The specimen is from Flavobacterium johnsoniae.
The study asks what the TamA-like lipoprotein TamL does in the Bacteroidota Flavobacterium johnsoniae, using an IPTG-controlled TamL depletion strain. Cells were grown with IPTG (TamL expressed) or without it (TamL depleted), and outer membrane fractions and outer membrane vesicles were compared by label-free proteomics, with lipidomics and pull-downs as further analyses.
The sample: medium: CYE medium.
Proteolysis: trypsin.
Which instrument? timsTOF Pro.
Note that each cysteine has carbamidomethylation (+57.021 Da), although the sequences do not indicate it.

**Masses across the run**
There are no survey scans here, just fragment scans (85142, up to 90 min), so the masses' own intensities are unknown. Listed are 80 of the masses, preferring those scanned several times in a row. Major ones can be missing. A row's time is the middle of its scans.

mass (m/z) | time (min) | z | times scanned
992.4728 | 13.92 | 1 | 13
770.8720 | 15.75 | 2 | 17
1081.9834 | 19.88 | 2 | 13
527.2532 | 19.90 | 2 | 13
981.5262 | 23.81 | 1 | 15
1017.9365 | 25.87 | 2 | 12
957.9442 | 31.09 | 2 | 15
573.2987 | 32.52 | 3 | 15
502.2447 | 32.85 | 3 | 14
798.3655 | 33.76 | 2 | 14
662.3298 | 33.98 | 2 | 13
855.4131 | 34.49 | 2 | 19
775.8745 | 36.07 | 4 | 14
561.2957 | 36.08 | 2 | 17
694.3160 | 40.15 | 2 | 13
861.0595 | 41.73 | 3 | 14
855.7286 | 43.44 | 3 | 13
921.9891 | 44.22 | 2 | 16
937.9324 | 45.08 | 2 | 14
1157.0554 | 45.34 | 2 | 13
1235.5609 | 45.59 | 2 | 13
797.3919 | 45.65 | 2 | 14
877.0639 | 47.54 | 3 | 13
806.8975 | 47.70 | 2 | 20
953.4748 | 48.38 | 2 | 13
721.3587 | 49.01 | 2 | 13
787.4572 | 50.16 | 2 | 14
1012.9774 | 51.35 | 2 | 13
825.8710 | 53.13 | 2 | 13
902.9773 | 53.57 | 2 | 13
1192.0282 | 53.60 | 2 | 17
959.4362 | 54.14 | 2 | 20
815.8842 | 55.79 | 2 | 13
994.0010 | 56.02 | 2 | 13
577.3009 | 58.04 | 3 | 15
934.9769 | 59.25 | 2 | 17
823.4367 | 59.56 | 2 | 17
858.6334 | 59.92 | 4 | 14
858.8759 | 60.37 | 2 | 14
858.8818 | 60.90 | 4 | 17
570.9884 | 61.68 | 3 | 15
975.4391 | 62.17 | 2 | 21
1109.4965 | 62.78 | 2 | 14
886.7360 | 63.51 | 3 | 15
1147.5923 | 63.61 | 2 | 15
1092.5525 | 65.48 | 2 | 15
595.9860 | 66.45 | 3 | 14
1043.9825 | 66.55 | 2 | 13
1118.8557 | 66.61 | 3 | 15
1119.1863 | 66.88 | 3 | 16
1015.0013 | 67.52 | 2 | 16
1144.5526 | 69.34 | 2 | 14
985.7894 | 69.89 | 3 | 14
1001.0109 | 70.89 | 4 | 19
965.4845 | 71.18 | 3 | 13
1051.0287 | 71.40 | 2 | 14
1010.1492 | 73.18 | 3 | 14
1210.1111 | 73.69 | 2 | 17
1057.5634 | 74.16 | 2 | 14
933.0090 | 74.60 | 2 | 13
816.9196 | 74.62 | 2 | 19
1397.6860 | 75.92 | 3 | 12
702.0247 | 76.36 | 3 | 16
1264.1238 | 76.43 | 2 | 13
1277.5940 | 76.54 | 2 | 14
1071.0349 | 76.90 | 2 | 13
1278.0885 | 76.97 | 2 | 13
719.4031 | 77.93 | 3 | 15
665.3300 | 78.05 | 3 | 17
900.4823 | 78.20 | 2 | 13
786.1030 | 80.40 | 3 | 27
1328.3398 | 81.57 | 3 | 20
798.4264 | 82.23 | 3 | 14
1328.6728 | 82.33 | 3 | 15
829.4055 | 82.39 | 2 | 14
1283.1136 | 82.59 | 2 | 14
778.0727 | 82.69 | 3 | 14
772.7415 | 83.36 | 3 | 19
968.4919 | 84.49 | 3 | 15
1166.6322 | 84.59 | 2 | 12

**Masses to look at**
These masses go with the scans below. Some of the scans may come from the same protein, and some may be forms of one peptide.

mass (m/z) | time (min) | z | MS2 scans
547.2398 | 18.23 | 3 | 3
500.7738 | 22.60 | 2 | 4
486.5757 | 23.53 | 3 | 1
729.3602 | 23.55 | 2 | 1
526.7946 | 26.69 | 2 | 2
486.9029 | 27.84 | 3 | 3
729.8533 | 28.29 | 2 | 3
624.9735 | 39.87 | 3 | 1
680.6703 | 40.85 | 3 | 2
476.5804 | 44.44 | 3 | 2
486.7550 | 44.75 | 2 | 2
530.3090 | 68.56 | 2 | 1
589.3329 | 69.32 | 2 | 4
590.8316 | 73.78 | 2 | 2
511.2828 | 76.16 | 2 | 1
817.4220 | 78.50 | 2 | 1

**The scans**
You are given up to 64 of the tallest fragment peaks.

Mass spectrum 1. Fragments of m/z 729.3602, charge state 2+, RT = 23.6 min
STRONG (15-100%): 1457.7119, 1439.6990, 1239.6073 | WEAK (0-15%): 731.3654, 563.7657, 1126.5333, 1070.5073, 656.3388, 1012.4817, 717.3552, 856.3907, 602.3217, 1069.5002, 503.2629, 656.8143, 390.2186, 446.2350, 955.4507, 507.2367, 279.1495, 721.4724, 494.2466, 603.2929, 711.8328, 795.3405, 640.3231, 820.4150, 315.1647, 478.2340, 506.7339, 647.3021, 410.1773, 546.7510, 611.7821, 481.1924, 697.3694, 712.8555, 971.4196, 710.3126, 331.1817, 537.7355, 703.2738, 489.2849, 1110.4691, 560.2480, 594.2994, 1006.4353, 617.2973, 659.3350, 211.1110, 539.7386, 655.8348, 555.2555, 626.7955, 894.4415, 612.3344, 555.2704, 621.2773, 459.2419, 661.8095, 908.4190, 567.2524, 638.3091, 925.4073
Proposed sequence: FAINGHTDNVGNAK
Reliability: confident, 99%
Explained peaks: [(602.32, "y6"), (717.36, "y7"), (955.45, "y9"), (478.23, "y9²⁺"), (1012.48, "y10"), (506.73, "y10²⁺"), (1239.61, "y12"), (655.83, "y13²⁺"), (446.24, "b4"), (503.26, "b5"), (640.32, "b6"), (856.39, "b8"), (1069.50, "b10"), (1126.53, "b11"), (563.77, "b11²⁺"), (315.16, "y3-NH3"), (555.26, "b11-NH3²⁺"), (611.78, "b12-H2O²⁺"), (647.30, "b13-H2O²⁺"), (1457.71, "prec"), (410.18, "int(NGHT)"), (507.24, "y10²⁺ M+1")]

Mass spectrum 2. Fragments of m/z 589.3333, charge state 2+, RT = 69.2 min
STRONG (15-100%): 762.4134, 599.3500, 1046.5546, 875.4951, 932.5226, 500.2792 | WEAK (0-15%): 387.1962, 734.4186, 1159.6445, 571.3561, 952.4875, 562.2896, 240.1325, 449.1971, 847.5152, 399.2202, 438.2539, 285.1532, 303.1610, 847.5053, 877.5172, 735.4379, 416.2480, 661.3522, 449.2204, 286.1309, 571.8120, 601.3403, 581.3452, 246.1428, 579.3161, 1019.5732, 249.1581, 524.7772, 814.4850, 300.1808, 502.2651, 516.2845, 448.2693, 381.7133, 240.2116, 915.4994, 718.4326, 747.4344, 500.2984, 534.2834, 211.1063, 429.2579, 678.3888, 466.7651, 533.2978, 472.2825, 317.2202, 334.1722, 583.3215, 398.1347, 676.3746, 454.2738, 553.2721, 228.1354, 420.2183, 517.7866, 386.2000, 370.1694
Proposed sequence: RTEIVYLGNL
Reliability: confident, 99%
Explained peaks: [(246.14, "y2"), (303.16, "y3"), (416.25, "y4"), (579.32, "y5"), (678.39, "y6"), (387.20, "b3"), (500.28, "b4"), (599.35, "b5"), (300.18, "b5²⁺"), (762.41, "b6"), (381.71, "b6²⁺"), (875.50, "b7"), (438.25, "b7²⁺"), (932.52, "b8"), (466.77, "b8²⁺"), (1046.55, "b9"), (228.14, "y2-H2O"), (285.15, "y3-H2O"), (399.22, "y4-NH3"), (562.29, "y5-NH3"), (661.35, "y6-NH3"), (370.17, "b3-NH3"), (581.35, "b5-H2O"), (915.50, "b8-NH3"), (571.36, "a5"), (734.42, "a6"), (847.51, "a7")]

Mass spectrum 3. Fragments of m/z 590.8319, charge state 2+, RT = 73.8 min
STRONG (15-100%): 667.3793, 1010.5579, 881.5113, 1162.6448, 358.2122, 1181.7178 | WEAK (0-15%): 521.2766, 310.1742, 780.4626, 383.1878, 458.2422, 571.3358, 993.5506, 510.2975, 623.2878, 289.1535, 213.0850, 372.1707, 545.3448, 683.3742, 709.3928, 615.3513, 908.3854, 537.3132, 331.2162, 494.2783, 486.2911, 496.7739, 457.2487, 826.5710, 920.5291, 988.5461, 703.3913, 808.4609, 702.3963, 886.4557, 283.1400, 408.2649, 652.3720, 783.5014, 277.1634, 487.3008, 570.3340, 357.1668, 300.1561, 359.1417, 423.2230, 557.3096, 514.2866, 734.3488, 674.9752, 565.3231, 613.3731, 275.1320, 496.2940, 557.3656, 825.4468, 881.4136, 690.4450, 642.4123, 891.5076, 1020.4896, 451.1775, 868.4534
Proposed sequence: GIETIPLFYK
Reliability: confident, 99%
Explained peaks: [(310.17, "y2"), (457.25, "y3"), (570.33, "y4"), (667.38, "y5"), (780.46, "y6"), (881.51, "y7"), (1010.56, "y8"), (300.16, "b3"), (514.29, "b5"), (496.77, "y8-H2O²⁺"), (383.19, "b4-H2O"), (486.29, "a5"), (358.21, "int(PLF)"), (521.28, "int(PLFY)")]

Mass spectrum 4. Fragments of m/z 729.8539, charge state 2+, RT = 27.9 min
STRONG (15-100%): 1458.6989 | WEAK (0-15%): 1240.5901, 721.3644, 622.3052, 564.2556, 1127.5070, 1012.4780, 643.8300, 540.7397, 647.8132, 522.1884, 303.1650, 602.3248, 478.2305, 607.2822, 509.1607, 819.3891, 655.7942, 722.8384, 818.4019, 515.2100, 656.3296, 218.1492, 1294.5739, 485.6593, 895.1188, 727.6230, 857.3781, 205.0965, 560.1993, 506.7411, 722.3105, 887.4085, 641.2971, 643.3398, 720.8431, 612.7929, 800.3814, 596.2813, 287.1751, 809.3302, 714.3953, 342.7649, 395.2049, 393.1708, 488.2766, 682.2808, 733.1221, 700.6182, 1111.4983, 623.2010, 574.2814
Relative to scan 1, the neutral mass is about 0.99 Da heavier. Recurring here: scan 1's y6, y9²⁺, y10 and y10²⁺. Shifted by that mass, divided by the ion's charge: that scan's b6 to 641.30, b8 to 857.38, b11 to 1127.51, b11²⁺ to 564.26, y12 to 1240.59.
Proposed sequence: FAIN(deam)GHTDNVGNAK
Reliability: confident, 99%
Explained peaks: [(218.15, "y2"), (488.28, "y5"), (602.32, "y6"), (818.40, "y8"), (478.23, "y9²⁺"), (1012.48, "y10"), (506.74, "y10²⁺"), (1240.59, "y12"), (641.30, "b6"), (857.38, "b8"), (1127.51, "b11"), (564.26, "b11²⁺"), (800.38, "y8-H2O"), (647.81, "y13-NH3²⁺"), (1294.57, "b13-H2O"), (720.84, "prec-H2O²⁺"), (1458.70, "prec")]

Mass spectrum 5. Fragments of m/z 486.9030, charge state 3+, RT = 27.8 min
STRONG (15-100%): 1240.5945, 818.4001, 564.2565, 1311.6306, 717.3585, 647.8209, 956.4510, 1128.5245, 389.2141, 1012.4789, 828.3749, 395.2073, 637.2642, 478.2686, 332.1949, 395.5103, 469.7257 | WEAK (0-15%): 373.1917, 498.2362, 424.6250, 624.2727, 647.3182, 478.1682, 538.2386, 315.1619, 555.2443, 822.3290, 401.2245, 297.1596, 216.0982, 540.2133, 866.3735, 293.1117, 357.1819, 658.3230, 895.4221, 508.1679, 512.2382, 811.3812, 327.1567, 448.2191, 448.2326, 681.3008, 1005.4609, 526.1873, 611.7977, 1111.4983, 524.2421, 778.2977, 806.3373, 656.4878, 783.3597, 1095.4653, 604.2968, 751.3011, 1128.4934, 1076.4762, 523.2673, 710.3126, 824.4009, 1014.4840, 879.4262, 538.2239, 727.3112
Same neutral mass as scan 4, in a different charge state and at about the same time. Recurring here: that scan's b11²⁺, y8, y10 and y12.
Proposed sequence: FAIN(deam)GHTDNVGNAK
Reliability: confident, 98%
Explained peaks: [(389.21, "y4"), (717.36, "y7"), (818.40, "y8"), (1012.48, "y10"), (1240.59, "y12"), (1311.63, "y13"), (332.19, "b3"), (564.26, "b11²⁺"), (315.16, "y3-NH3"), (469.73, "y9-NH3²⁺"), (498.24, "y10-NH3²⁺"), (611.80, "y12-H2O²⁺"), (647.32, "y13-H2O²⁺"), (624.27, "b6-NH3")]

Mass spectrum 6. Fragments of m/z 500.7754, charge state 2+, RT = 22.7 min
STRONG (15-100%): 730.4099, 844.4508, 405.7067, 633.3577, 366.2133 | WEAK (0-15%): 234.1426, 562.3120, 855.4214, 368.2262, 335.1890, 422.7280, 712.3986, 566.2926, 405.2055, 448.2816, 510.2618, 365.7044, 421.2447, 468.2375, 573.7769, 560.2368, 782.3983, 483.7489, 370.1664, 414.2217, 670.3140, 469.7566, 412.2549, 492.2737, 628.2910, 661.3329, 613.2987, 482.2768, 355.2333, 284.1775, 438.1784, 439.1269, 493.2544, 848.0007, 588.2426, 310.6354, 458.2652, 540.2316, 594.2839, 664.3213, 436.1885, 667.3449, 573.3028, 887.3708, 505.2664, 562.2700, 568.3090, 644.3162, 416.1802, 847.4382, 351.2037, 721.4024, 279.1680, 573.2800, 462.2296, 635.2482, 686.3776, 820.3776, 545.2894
Proposed sequence: GVNPANLTSK
Reliability: confident, 99%
Explained peaks: [(234.14, "y2"), (335.19, "y3"), (448.28, "y4"), (562.31, "y5"), (633.36, "y6"), (730.41, "y7"), (365.70, "y7²⁺"), (844.45, "y8"), (422.73, "y8²⁺"), (545.29, "y5-NH3"), (712.40, "y7-H2O"), (414.22, "y8-NH3²⁺")]

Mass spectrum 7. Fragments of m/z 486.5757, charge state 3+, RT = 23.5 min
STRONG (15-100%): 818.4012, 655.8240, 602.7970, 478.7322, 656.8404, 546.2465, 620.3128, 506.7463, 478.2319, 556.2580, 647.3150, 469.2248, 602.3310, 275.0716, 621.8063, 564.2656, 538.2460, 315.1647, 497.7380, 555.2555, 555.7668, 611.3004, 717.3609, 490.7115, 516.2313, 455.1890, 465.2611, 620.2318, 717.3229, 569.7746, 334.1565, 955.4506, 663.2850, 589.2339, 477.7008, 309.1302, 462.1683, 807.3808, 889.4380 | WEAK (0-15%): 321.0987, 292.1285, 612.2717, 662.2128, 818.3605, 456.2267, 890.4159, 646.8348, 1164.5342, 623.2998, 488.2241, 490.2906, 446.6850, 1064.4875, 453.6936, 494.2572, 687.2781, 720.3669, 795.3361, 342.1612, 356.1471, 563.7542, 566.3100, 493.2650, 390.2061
Same neutral mass as scan 1, at another charge and at about the same time. Shared peaks include that scan's y6, y7, y9, y9²⁺, y10²⁺ and y13²⁺.
Proposed sequence: FAINGHTDNVGNAK
Reliability: confident, 99%
Explained peaks: [(602.33, "y6"), (717.36, "y7"), (818.40, "y8"), (955.45, "y9"), (478.23, "y9²⁺"), (506.75, "y10²⁺"), (563.75, "y11²⁺"), (620.31, "y12²⁺"), (655.82, "y13²⁺"), (315.16, "y3-NH3"), (469.22, "y9-H2O²⁺"), (497.74, "y10-H2O²⁺"), (611.30, "y12-H2O²⁺"), (623.30, "b6-NH3"), (555.26, "b11-NH3²⁺"), (612.27, "b12-NH3²⁺"), (647.32, "b13-H2O²⁺"), (309.13, "int(NGH)")]

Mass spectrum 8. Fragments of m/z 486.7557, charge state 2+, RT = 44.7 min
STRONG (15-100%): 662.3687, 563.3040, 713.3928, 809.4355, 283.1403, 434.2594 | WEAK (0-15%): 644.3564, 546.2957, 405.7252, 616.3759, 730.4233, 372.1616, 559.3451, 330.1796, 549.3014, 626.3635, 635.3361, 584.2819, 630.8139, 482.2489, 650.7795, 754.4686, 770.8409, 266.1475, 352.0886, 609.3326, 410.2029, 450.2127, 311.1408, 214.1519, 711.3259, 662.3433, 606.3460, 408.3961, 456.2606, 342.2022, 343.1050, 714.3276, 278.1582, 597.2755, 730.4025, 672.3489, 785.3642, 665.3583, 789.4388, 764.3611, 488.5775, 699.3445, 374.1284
Proposed sequence: YFVELSSK
Reliability: confident, 98%
Explained peaks: [(434.26, "y4"), (563.30, "y5"), (662.37, "y6"), (809.44, "y7"), (311.14, "b2"), (410.20, "b3"), (644.36, "y6-H2O"), (283.14, "a2"), (342.20, "int(VEL)")]

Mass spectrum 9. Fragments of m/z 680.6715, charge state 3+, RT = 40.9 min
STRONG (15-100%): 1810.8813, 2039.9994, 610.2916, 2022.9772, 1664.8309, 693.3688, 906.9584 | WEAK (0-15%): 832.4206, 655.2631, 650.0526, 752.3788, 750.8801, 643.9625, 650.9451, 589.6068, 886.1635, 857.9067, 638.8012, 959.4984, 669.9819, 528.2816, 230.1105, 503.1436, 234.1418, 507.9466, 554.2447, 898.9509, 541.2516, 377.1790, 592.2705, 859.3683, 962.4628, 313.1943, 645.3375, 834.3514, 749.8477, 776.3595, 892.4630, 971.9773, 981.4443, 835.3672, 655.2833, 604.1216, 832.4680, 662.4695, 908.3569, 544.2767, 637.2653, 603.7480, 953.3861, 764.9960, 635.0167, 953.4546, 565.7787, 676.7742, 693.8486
Proposed sequence: TQFYDPNSKEPSTPITSK
Reliability: probable, 90%
Explained peaks: [(234.14, "y2"), (959.50, "y9"), (693.37, "y13²⁺"), (750.88, "y14²⁺"), (832.42, "y15²⁺"), (1810.88, "y16"), (230.11, "b2"), (377.18, "b3"), (655.26, "b5"), (953.39, "b8"), (541.25, "b9²⁺"), (637.27, "b5-H2O")]

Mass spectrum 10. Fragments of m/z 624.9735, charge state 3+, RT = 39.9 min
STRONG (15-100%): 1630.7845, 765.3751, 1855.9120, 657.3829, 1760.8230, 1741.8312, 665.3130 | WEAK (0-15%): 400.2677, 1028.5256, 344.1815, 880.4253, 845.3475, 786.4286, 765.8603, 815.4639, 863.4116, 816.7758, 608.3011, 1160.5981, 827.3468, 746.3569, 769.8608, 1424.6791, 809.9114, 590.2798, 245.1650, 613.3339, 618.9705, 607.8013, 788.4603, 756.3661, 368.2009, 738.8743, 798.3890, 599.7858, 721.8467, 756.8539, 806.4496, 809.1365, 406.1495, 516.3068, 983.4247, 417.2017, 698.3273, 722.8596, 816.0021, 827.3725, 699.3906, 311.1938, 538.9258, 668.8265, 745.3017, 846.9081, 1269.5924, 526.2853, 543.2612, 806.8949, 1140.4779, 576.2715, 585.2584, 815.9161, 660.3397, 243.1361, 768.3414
Proposed sequence: IETSIDGENQEAWRPK
Reliability: likely, 70%
Other possibilities: IETSLDGENQEAWRPK (unlikely, 25%)
Explained peaks (best match): [(400.27, "y3"), (657.38, "y5"), (786.43, "y6"), (1028.53, "y8"), (607.80, "y10²⁺"), (665.31, "y11²⁺"), (721.85, "y12²⁺"), (765.38, "y13²⁺"), (1630.78, "y14"), (880.43, "y15²⁺"), (243.14, "b2"), (344.18, "b3"), (1424.68, "y12-H2O"), (756.37, "y13-H2O²⁺"), (756.85, "y13-NH3²⁺"), (806.89, "y14-H2O²⁺"), (1741.83, "y15-H2O"), (526.29, "b5-H2O"), (698.33, "b7-H2O"), (827.37, "b8-H2O"), (618.97, "prec-H2O³⁺"), (417.20, "int(TSID)"), (608.30, "y10²⁺ M+1")]

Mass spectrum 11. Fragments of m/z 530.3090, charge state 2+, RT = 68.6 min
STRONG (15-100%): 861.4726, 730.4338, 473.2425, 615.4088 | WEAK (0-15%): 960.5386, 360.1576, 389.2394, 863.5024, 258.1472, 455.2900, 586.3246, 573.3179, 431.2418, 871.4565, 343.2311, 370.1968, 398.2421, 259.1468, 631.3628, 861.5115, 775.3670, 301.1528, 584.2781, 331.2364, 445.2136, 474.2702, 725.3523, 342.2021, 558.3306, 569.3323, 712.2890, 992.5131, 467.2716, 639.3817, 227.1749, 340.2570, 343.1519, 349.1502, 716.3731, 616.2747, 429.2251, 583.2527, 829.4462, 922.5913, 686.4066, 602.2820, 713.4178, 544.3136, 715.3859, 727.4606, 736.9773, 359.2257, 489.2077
Proposed sequence: VVMDLLIEK
Reliability: confident, 99%
Explained peaks: [(389.24, "y3"), (615.41, "y5"), (730.43, "y6"), (861.47, "y7"), (431.24, "y7²⁺"), (960.54, "y8"), (445.21, "b4"), (258.15, "y2-H2O"), (227.17, "int(LL)"), (340.26, "int(LLI)"), (342.20, "int(DLL)"), (360.16, "int(MDL)"), (455.29, "int(DLLI)"), (473.24, "int(MDLL)")]

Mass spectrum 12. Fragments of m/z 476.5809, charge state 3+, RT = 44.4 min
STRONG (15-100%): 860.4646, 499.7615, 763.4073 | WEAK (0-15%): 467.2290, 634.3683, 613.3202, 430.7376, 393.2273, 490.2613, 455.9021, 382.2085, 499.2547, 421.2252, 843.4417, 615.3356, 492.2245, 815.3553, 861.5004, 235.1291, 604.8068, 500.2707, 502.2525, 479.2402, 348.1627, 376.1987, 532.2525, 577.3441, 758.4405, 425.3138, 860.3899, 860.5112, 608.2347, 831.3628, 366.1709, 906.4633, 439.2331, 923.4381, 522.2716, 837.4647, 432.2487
Proposed sequence: TTDIHPEGAIFAR
Reliability: confident, 99%
Explained peaks: [(393.23, "y3"), (577.34, "y5"), (634.37, "y6"), (763.41, "y7"), (382.21, "y7²⁺"), (860.46, "y8"), (430.74, "y8²⁺"), (499.25, "y9²⁺"), (613.32, "y11²⁺"), (376.20, "y3-NH3"), (843.44, "y8-NH3"), (490.26, "y9-H2O²⁺"), (604.81, "y11-NH3²⁺")]

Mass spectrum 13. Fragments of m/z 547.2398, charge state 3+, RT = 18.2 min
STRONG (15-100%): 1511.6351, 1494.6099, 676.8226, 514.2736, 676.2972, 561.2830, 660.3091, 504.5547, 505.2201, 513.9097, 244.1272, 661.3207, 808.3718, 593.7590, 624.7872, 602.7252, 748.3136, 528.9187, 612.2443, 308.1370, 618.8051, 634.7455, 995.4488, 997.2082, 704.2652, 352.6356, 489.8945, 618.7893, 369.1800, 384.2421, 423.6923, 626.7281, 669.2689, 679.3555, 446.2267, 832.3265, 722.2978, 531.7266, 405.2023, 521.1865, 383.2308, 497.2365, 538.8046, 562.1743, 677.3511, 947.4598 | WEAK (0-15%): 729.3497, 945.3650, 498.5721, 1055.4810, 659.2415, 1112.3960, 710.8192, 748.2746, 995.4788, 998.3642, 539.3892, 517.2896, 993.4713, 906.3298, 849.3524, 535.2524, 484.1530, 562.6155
Proposed sequence: GACDDKGQMYMHVK
Reliability: confident, 99%
Explained peaks: [(514.27, "y4"), (677.35, "y5"), (808.37, "y6"), (993.47, "y8"), (497.24, "y8²⁺"), (561.28, "y9²⁺"), (618.79, "y10²⁺"), (676.30, "y11²⁺"), (1511.64, "y12"), (504.55, "y12³⁺"), (704.27, "b7"), (352.64, "b7²⁺"), (832.33, "b8"), (660.31, "y5-NH3"), (1494.61, "y12-NH3"), (945.37, "b9-H2O")]

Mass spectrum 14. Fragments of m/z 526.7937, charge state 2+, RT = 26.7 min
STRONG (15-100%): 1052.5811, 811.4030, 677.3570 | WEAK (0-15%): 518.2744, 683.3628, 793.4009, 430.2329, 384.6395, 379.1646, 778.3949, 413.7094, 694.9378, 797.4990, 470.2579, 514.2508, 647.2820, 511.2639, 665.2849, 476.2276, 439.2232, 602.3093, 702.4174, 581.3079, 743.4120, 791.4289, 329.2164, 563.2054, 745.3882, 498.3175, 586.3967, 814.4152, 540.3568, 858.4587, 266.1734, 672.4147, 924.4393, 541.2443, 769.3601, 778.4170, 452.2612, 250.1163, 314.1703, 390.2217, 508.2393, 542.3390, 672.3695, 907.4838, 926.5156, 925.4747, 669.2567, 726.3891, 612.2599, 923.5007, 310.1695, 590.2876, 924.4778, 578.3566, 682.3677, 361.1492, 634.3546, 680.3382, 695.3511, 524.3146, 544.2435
Proposed sequence: KIEAVMAYK
Reliability: confident, 99%
Explained peaks: [(682.37, "y6"), (811.40, "y7"), (924.48, "y8"), (672.37, "b6"), (743.41, "b7"), (793.40, "y7-H2O"), (524.31, "b5-NH3"), (726.39, "b7-NH3"), (518.27, "prec-NH3²⁺"), (1052.58, "prec"), (314.17, "int(IEA)"), (925.47, "y8 M+1")]

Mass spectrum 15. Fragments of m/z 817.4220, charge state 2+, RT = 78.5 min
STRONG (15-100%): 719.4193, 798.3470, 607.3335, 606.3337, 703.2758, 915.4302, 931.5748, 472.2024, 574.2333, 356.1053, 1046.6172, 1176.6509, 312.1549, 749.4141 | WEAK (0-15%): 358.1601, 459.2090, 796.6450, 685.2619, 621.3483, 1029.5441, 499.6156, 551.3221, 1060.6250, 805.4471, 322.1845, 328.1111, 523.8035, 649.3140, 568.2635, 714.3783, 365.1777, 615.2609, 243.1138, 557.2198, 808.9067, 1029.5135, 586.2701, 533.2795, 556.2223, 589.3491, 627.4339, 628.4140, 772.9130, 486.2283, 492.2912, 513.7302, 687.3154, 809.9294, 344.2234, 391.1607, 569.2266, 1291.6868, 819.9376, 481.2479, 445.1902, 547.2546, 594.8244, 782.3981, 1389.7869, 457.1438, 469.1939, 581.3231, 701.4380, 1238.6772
Proposed sequence: DTIEDELVIGGIGFR
Reliability: confident, 99%
Explained peaks: [(322.18, "y2"), (492.29, "y4"), (606.33, "y6"), (719.42, "y7"), (931.57, "y9"), (1060.63, "y10"), (459.21, "b4"), (574.23, "b5"), (703.28, "b6"), (915.43, "b8"), (312.15, "b3-H2O"), (556.22, "b5-H2O"), (685.26, "b6-H2O"), (798.35, "b7-H2O"), (808.91, "prec-NH3²⁺"), (358.16, "int(IED)")]

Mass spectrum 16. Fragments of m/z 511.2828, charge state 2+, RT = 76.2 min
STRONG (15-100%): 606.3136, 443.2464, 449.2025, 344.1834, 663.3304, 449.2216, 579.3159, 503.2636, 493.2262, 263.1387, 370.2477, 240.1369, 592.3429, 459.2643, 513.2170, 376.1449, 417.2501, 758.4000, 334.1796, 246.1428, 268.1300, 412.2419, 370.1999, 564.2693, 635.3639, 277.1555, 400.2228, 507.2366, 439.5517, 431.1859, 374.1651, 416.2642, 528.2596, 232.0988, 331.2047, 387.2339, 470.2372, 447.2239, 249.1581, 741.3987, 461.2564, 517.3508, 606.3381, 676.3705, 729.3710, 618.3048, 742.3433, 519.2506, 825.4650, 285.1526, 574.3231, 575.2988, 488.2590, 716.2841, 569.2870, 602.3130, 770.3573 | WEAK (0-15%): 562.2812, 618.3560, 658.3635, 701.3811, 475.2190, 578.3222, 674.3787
Against scan 2, the neutral mass is about 156.10 Da lighter. Recurring here: that scan's y2 and y5. Moved by the same mass: that scan's b4 to 344.18 (b3 here), b5 to 443.25 (b4 here), b6 to 606.31 (b5 here).
Proposed sequence: TEIVYLGNL
Reliability: probable, 95%
Explained peaks: [(246.14, "y2"), (579.32, "y5"), (344.18, "b3"), (443.25, "b4"), (606.31, "b5"), (562.28, "y5-NH3"), (701.38, "b6-H2O"), (758.40, "b7-H2O"), (578.32, "a5")]

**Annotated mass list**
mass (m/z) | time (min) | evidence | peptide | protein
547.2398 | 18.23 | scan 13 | GACDDKGQMYMHVK | Peptidase subfamily M20A peptidase dimerisation domain protein (A5FK78)
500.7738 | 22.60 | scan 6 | GVNPANLTSK | OmpA/MotB domain protein (A5FHI0)
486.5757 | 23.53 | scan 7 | FAINGHTDNVGNAK | OmpA/MotB domain protein (A5FHI0)
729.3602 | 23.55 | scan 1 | FAINGHTDNVGNAK | OmpA/MotB domain protein (A5FHI0)
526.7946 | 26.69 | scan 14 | KIEAVMAYK | Candidate deacetylase Carbohydrate esterase family 14 (A5FAR1)
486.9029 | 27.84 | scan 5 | FAIN(deam)GHTDNVGNAK | OmpA/MotB domain protein (A5FHI0)
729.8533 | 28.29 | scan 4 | FAIN(deam)GHTDNVGNAK | OmpA/MotB domain protein (A5FHI0)
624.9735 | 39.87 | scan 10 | IETSIDGENQEAWRPK (I or L uncertain) | Candidate deacetylase Carbohydrate esterase family 14 (A5FAR1)
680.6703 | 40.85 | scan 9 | TQFYDPNSKEPSTPITSK | Candidate deacetylase Carbohydrate esterase family 14 (A5FAR1)
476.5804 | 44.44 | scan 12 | TTDIHPEGAIFAR | Peptidase subfamily M20A peptidase dimerisation domain protein (A5FK78)
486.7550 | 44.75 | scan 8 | YFVELSSK | Peptidase subfamily M20A peptidase dimerisation domain protein (A5FK78)
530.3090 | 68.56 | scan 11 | VVMDLLIEK | OmpA/MotB domain protein (A5FHI0)
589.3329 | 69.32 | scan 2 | RTEIVYLGNL | OmpA/MotB domain protein (A5FHI0)
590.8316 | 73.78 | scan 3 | GIETIPLFYK | Peptidase subfamily M20A peptidase dimerisation domain protein (A5FK78)
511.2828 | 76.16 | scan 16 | TEIVYLGNL | OmpA/MotB domain protein (A5FHI0)
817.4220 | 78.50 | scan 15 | DTIEDELVIGGIGFR | mnmE

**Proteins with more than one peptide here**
- Scans 1, 2, 4, 5, 6, 7, 11 and 16: 5 peptides of OmpA/MotB domain protein (Fjoh_2321, A5FHI0). These scans cover residues 653-666, 678-696 and 718-727 of its 727 residues.
- Scans 3, 8, 12 and 13: 4 peptides of Peptidase subfamily M20A peptidase dimerisation domain protein (Fjoh_1360, A5FK78). These scans cover residues 109-135 and 446-463 of its 463 residues.
- Scans 9, 10 and 14: 3 peptides of Candidate deacetylase Carbohydrate esterase family 14 (Fjoh_4717, A5FAR1). These scans cover residues 131-146 and 172-198 of its 238 residues.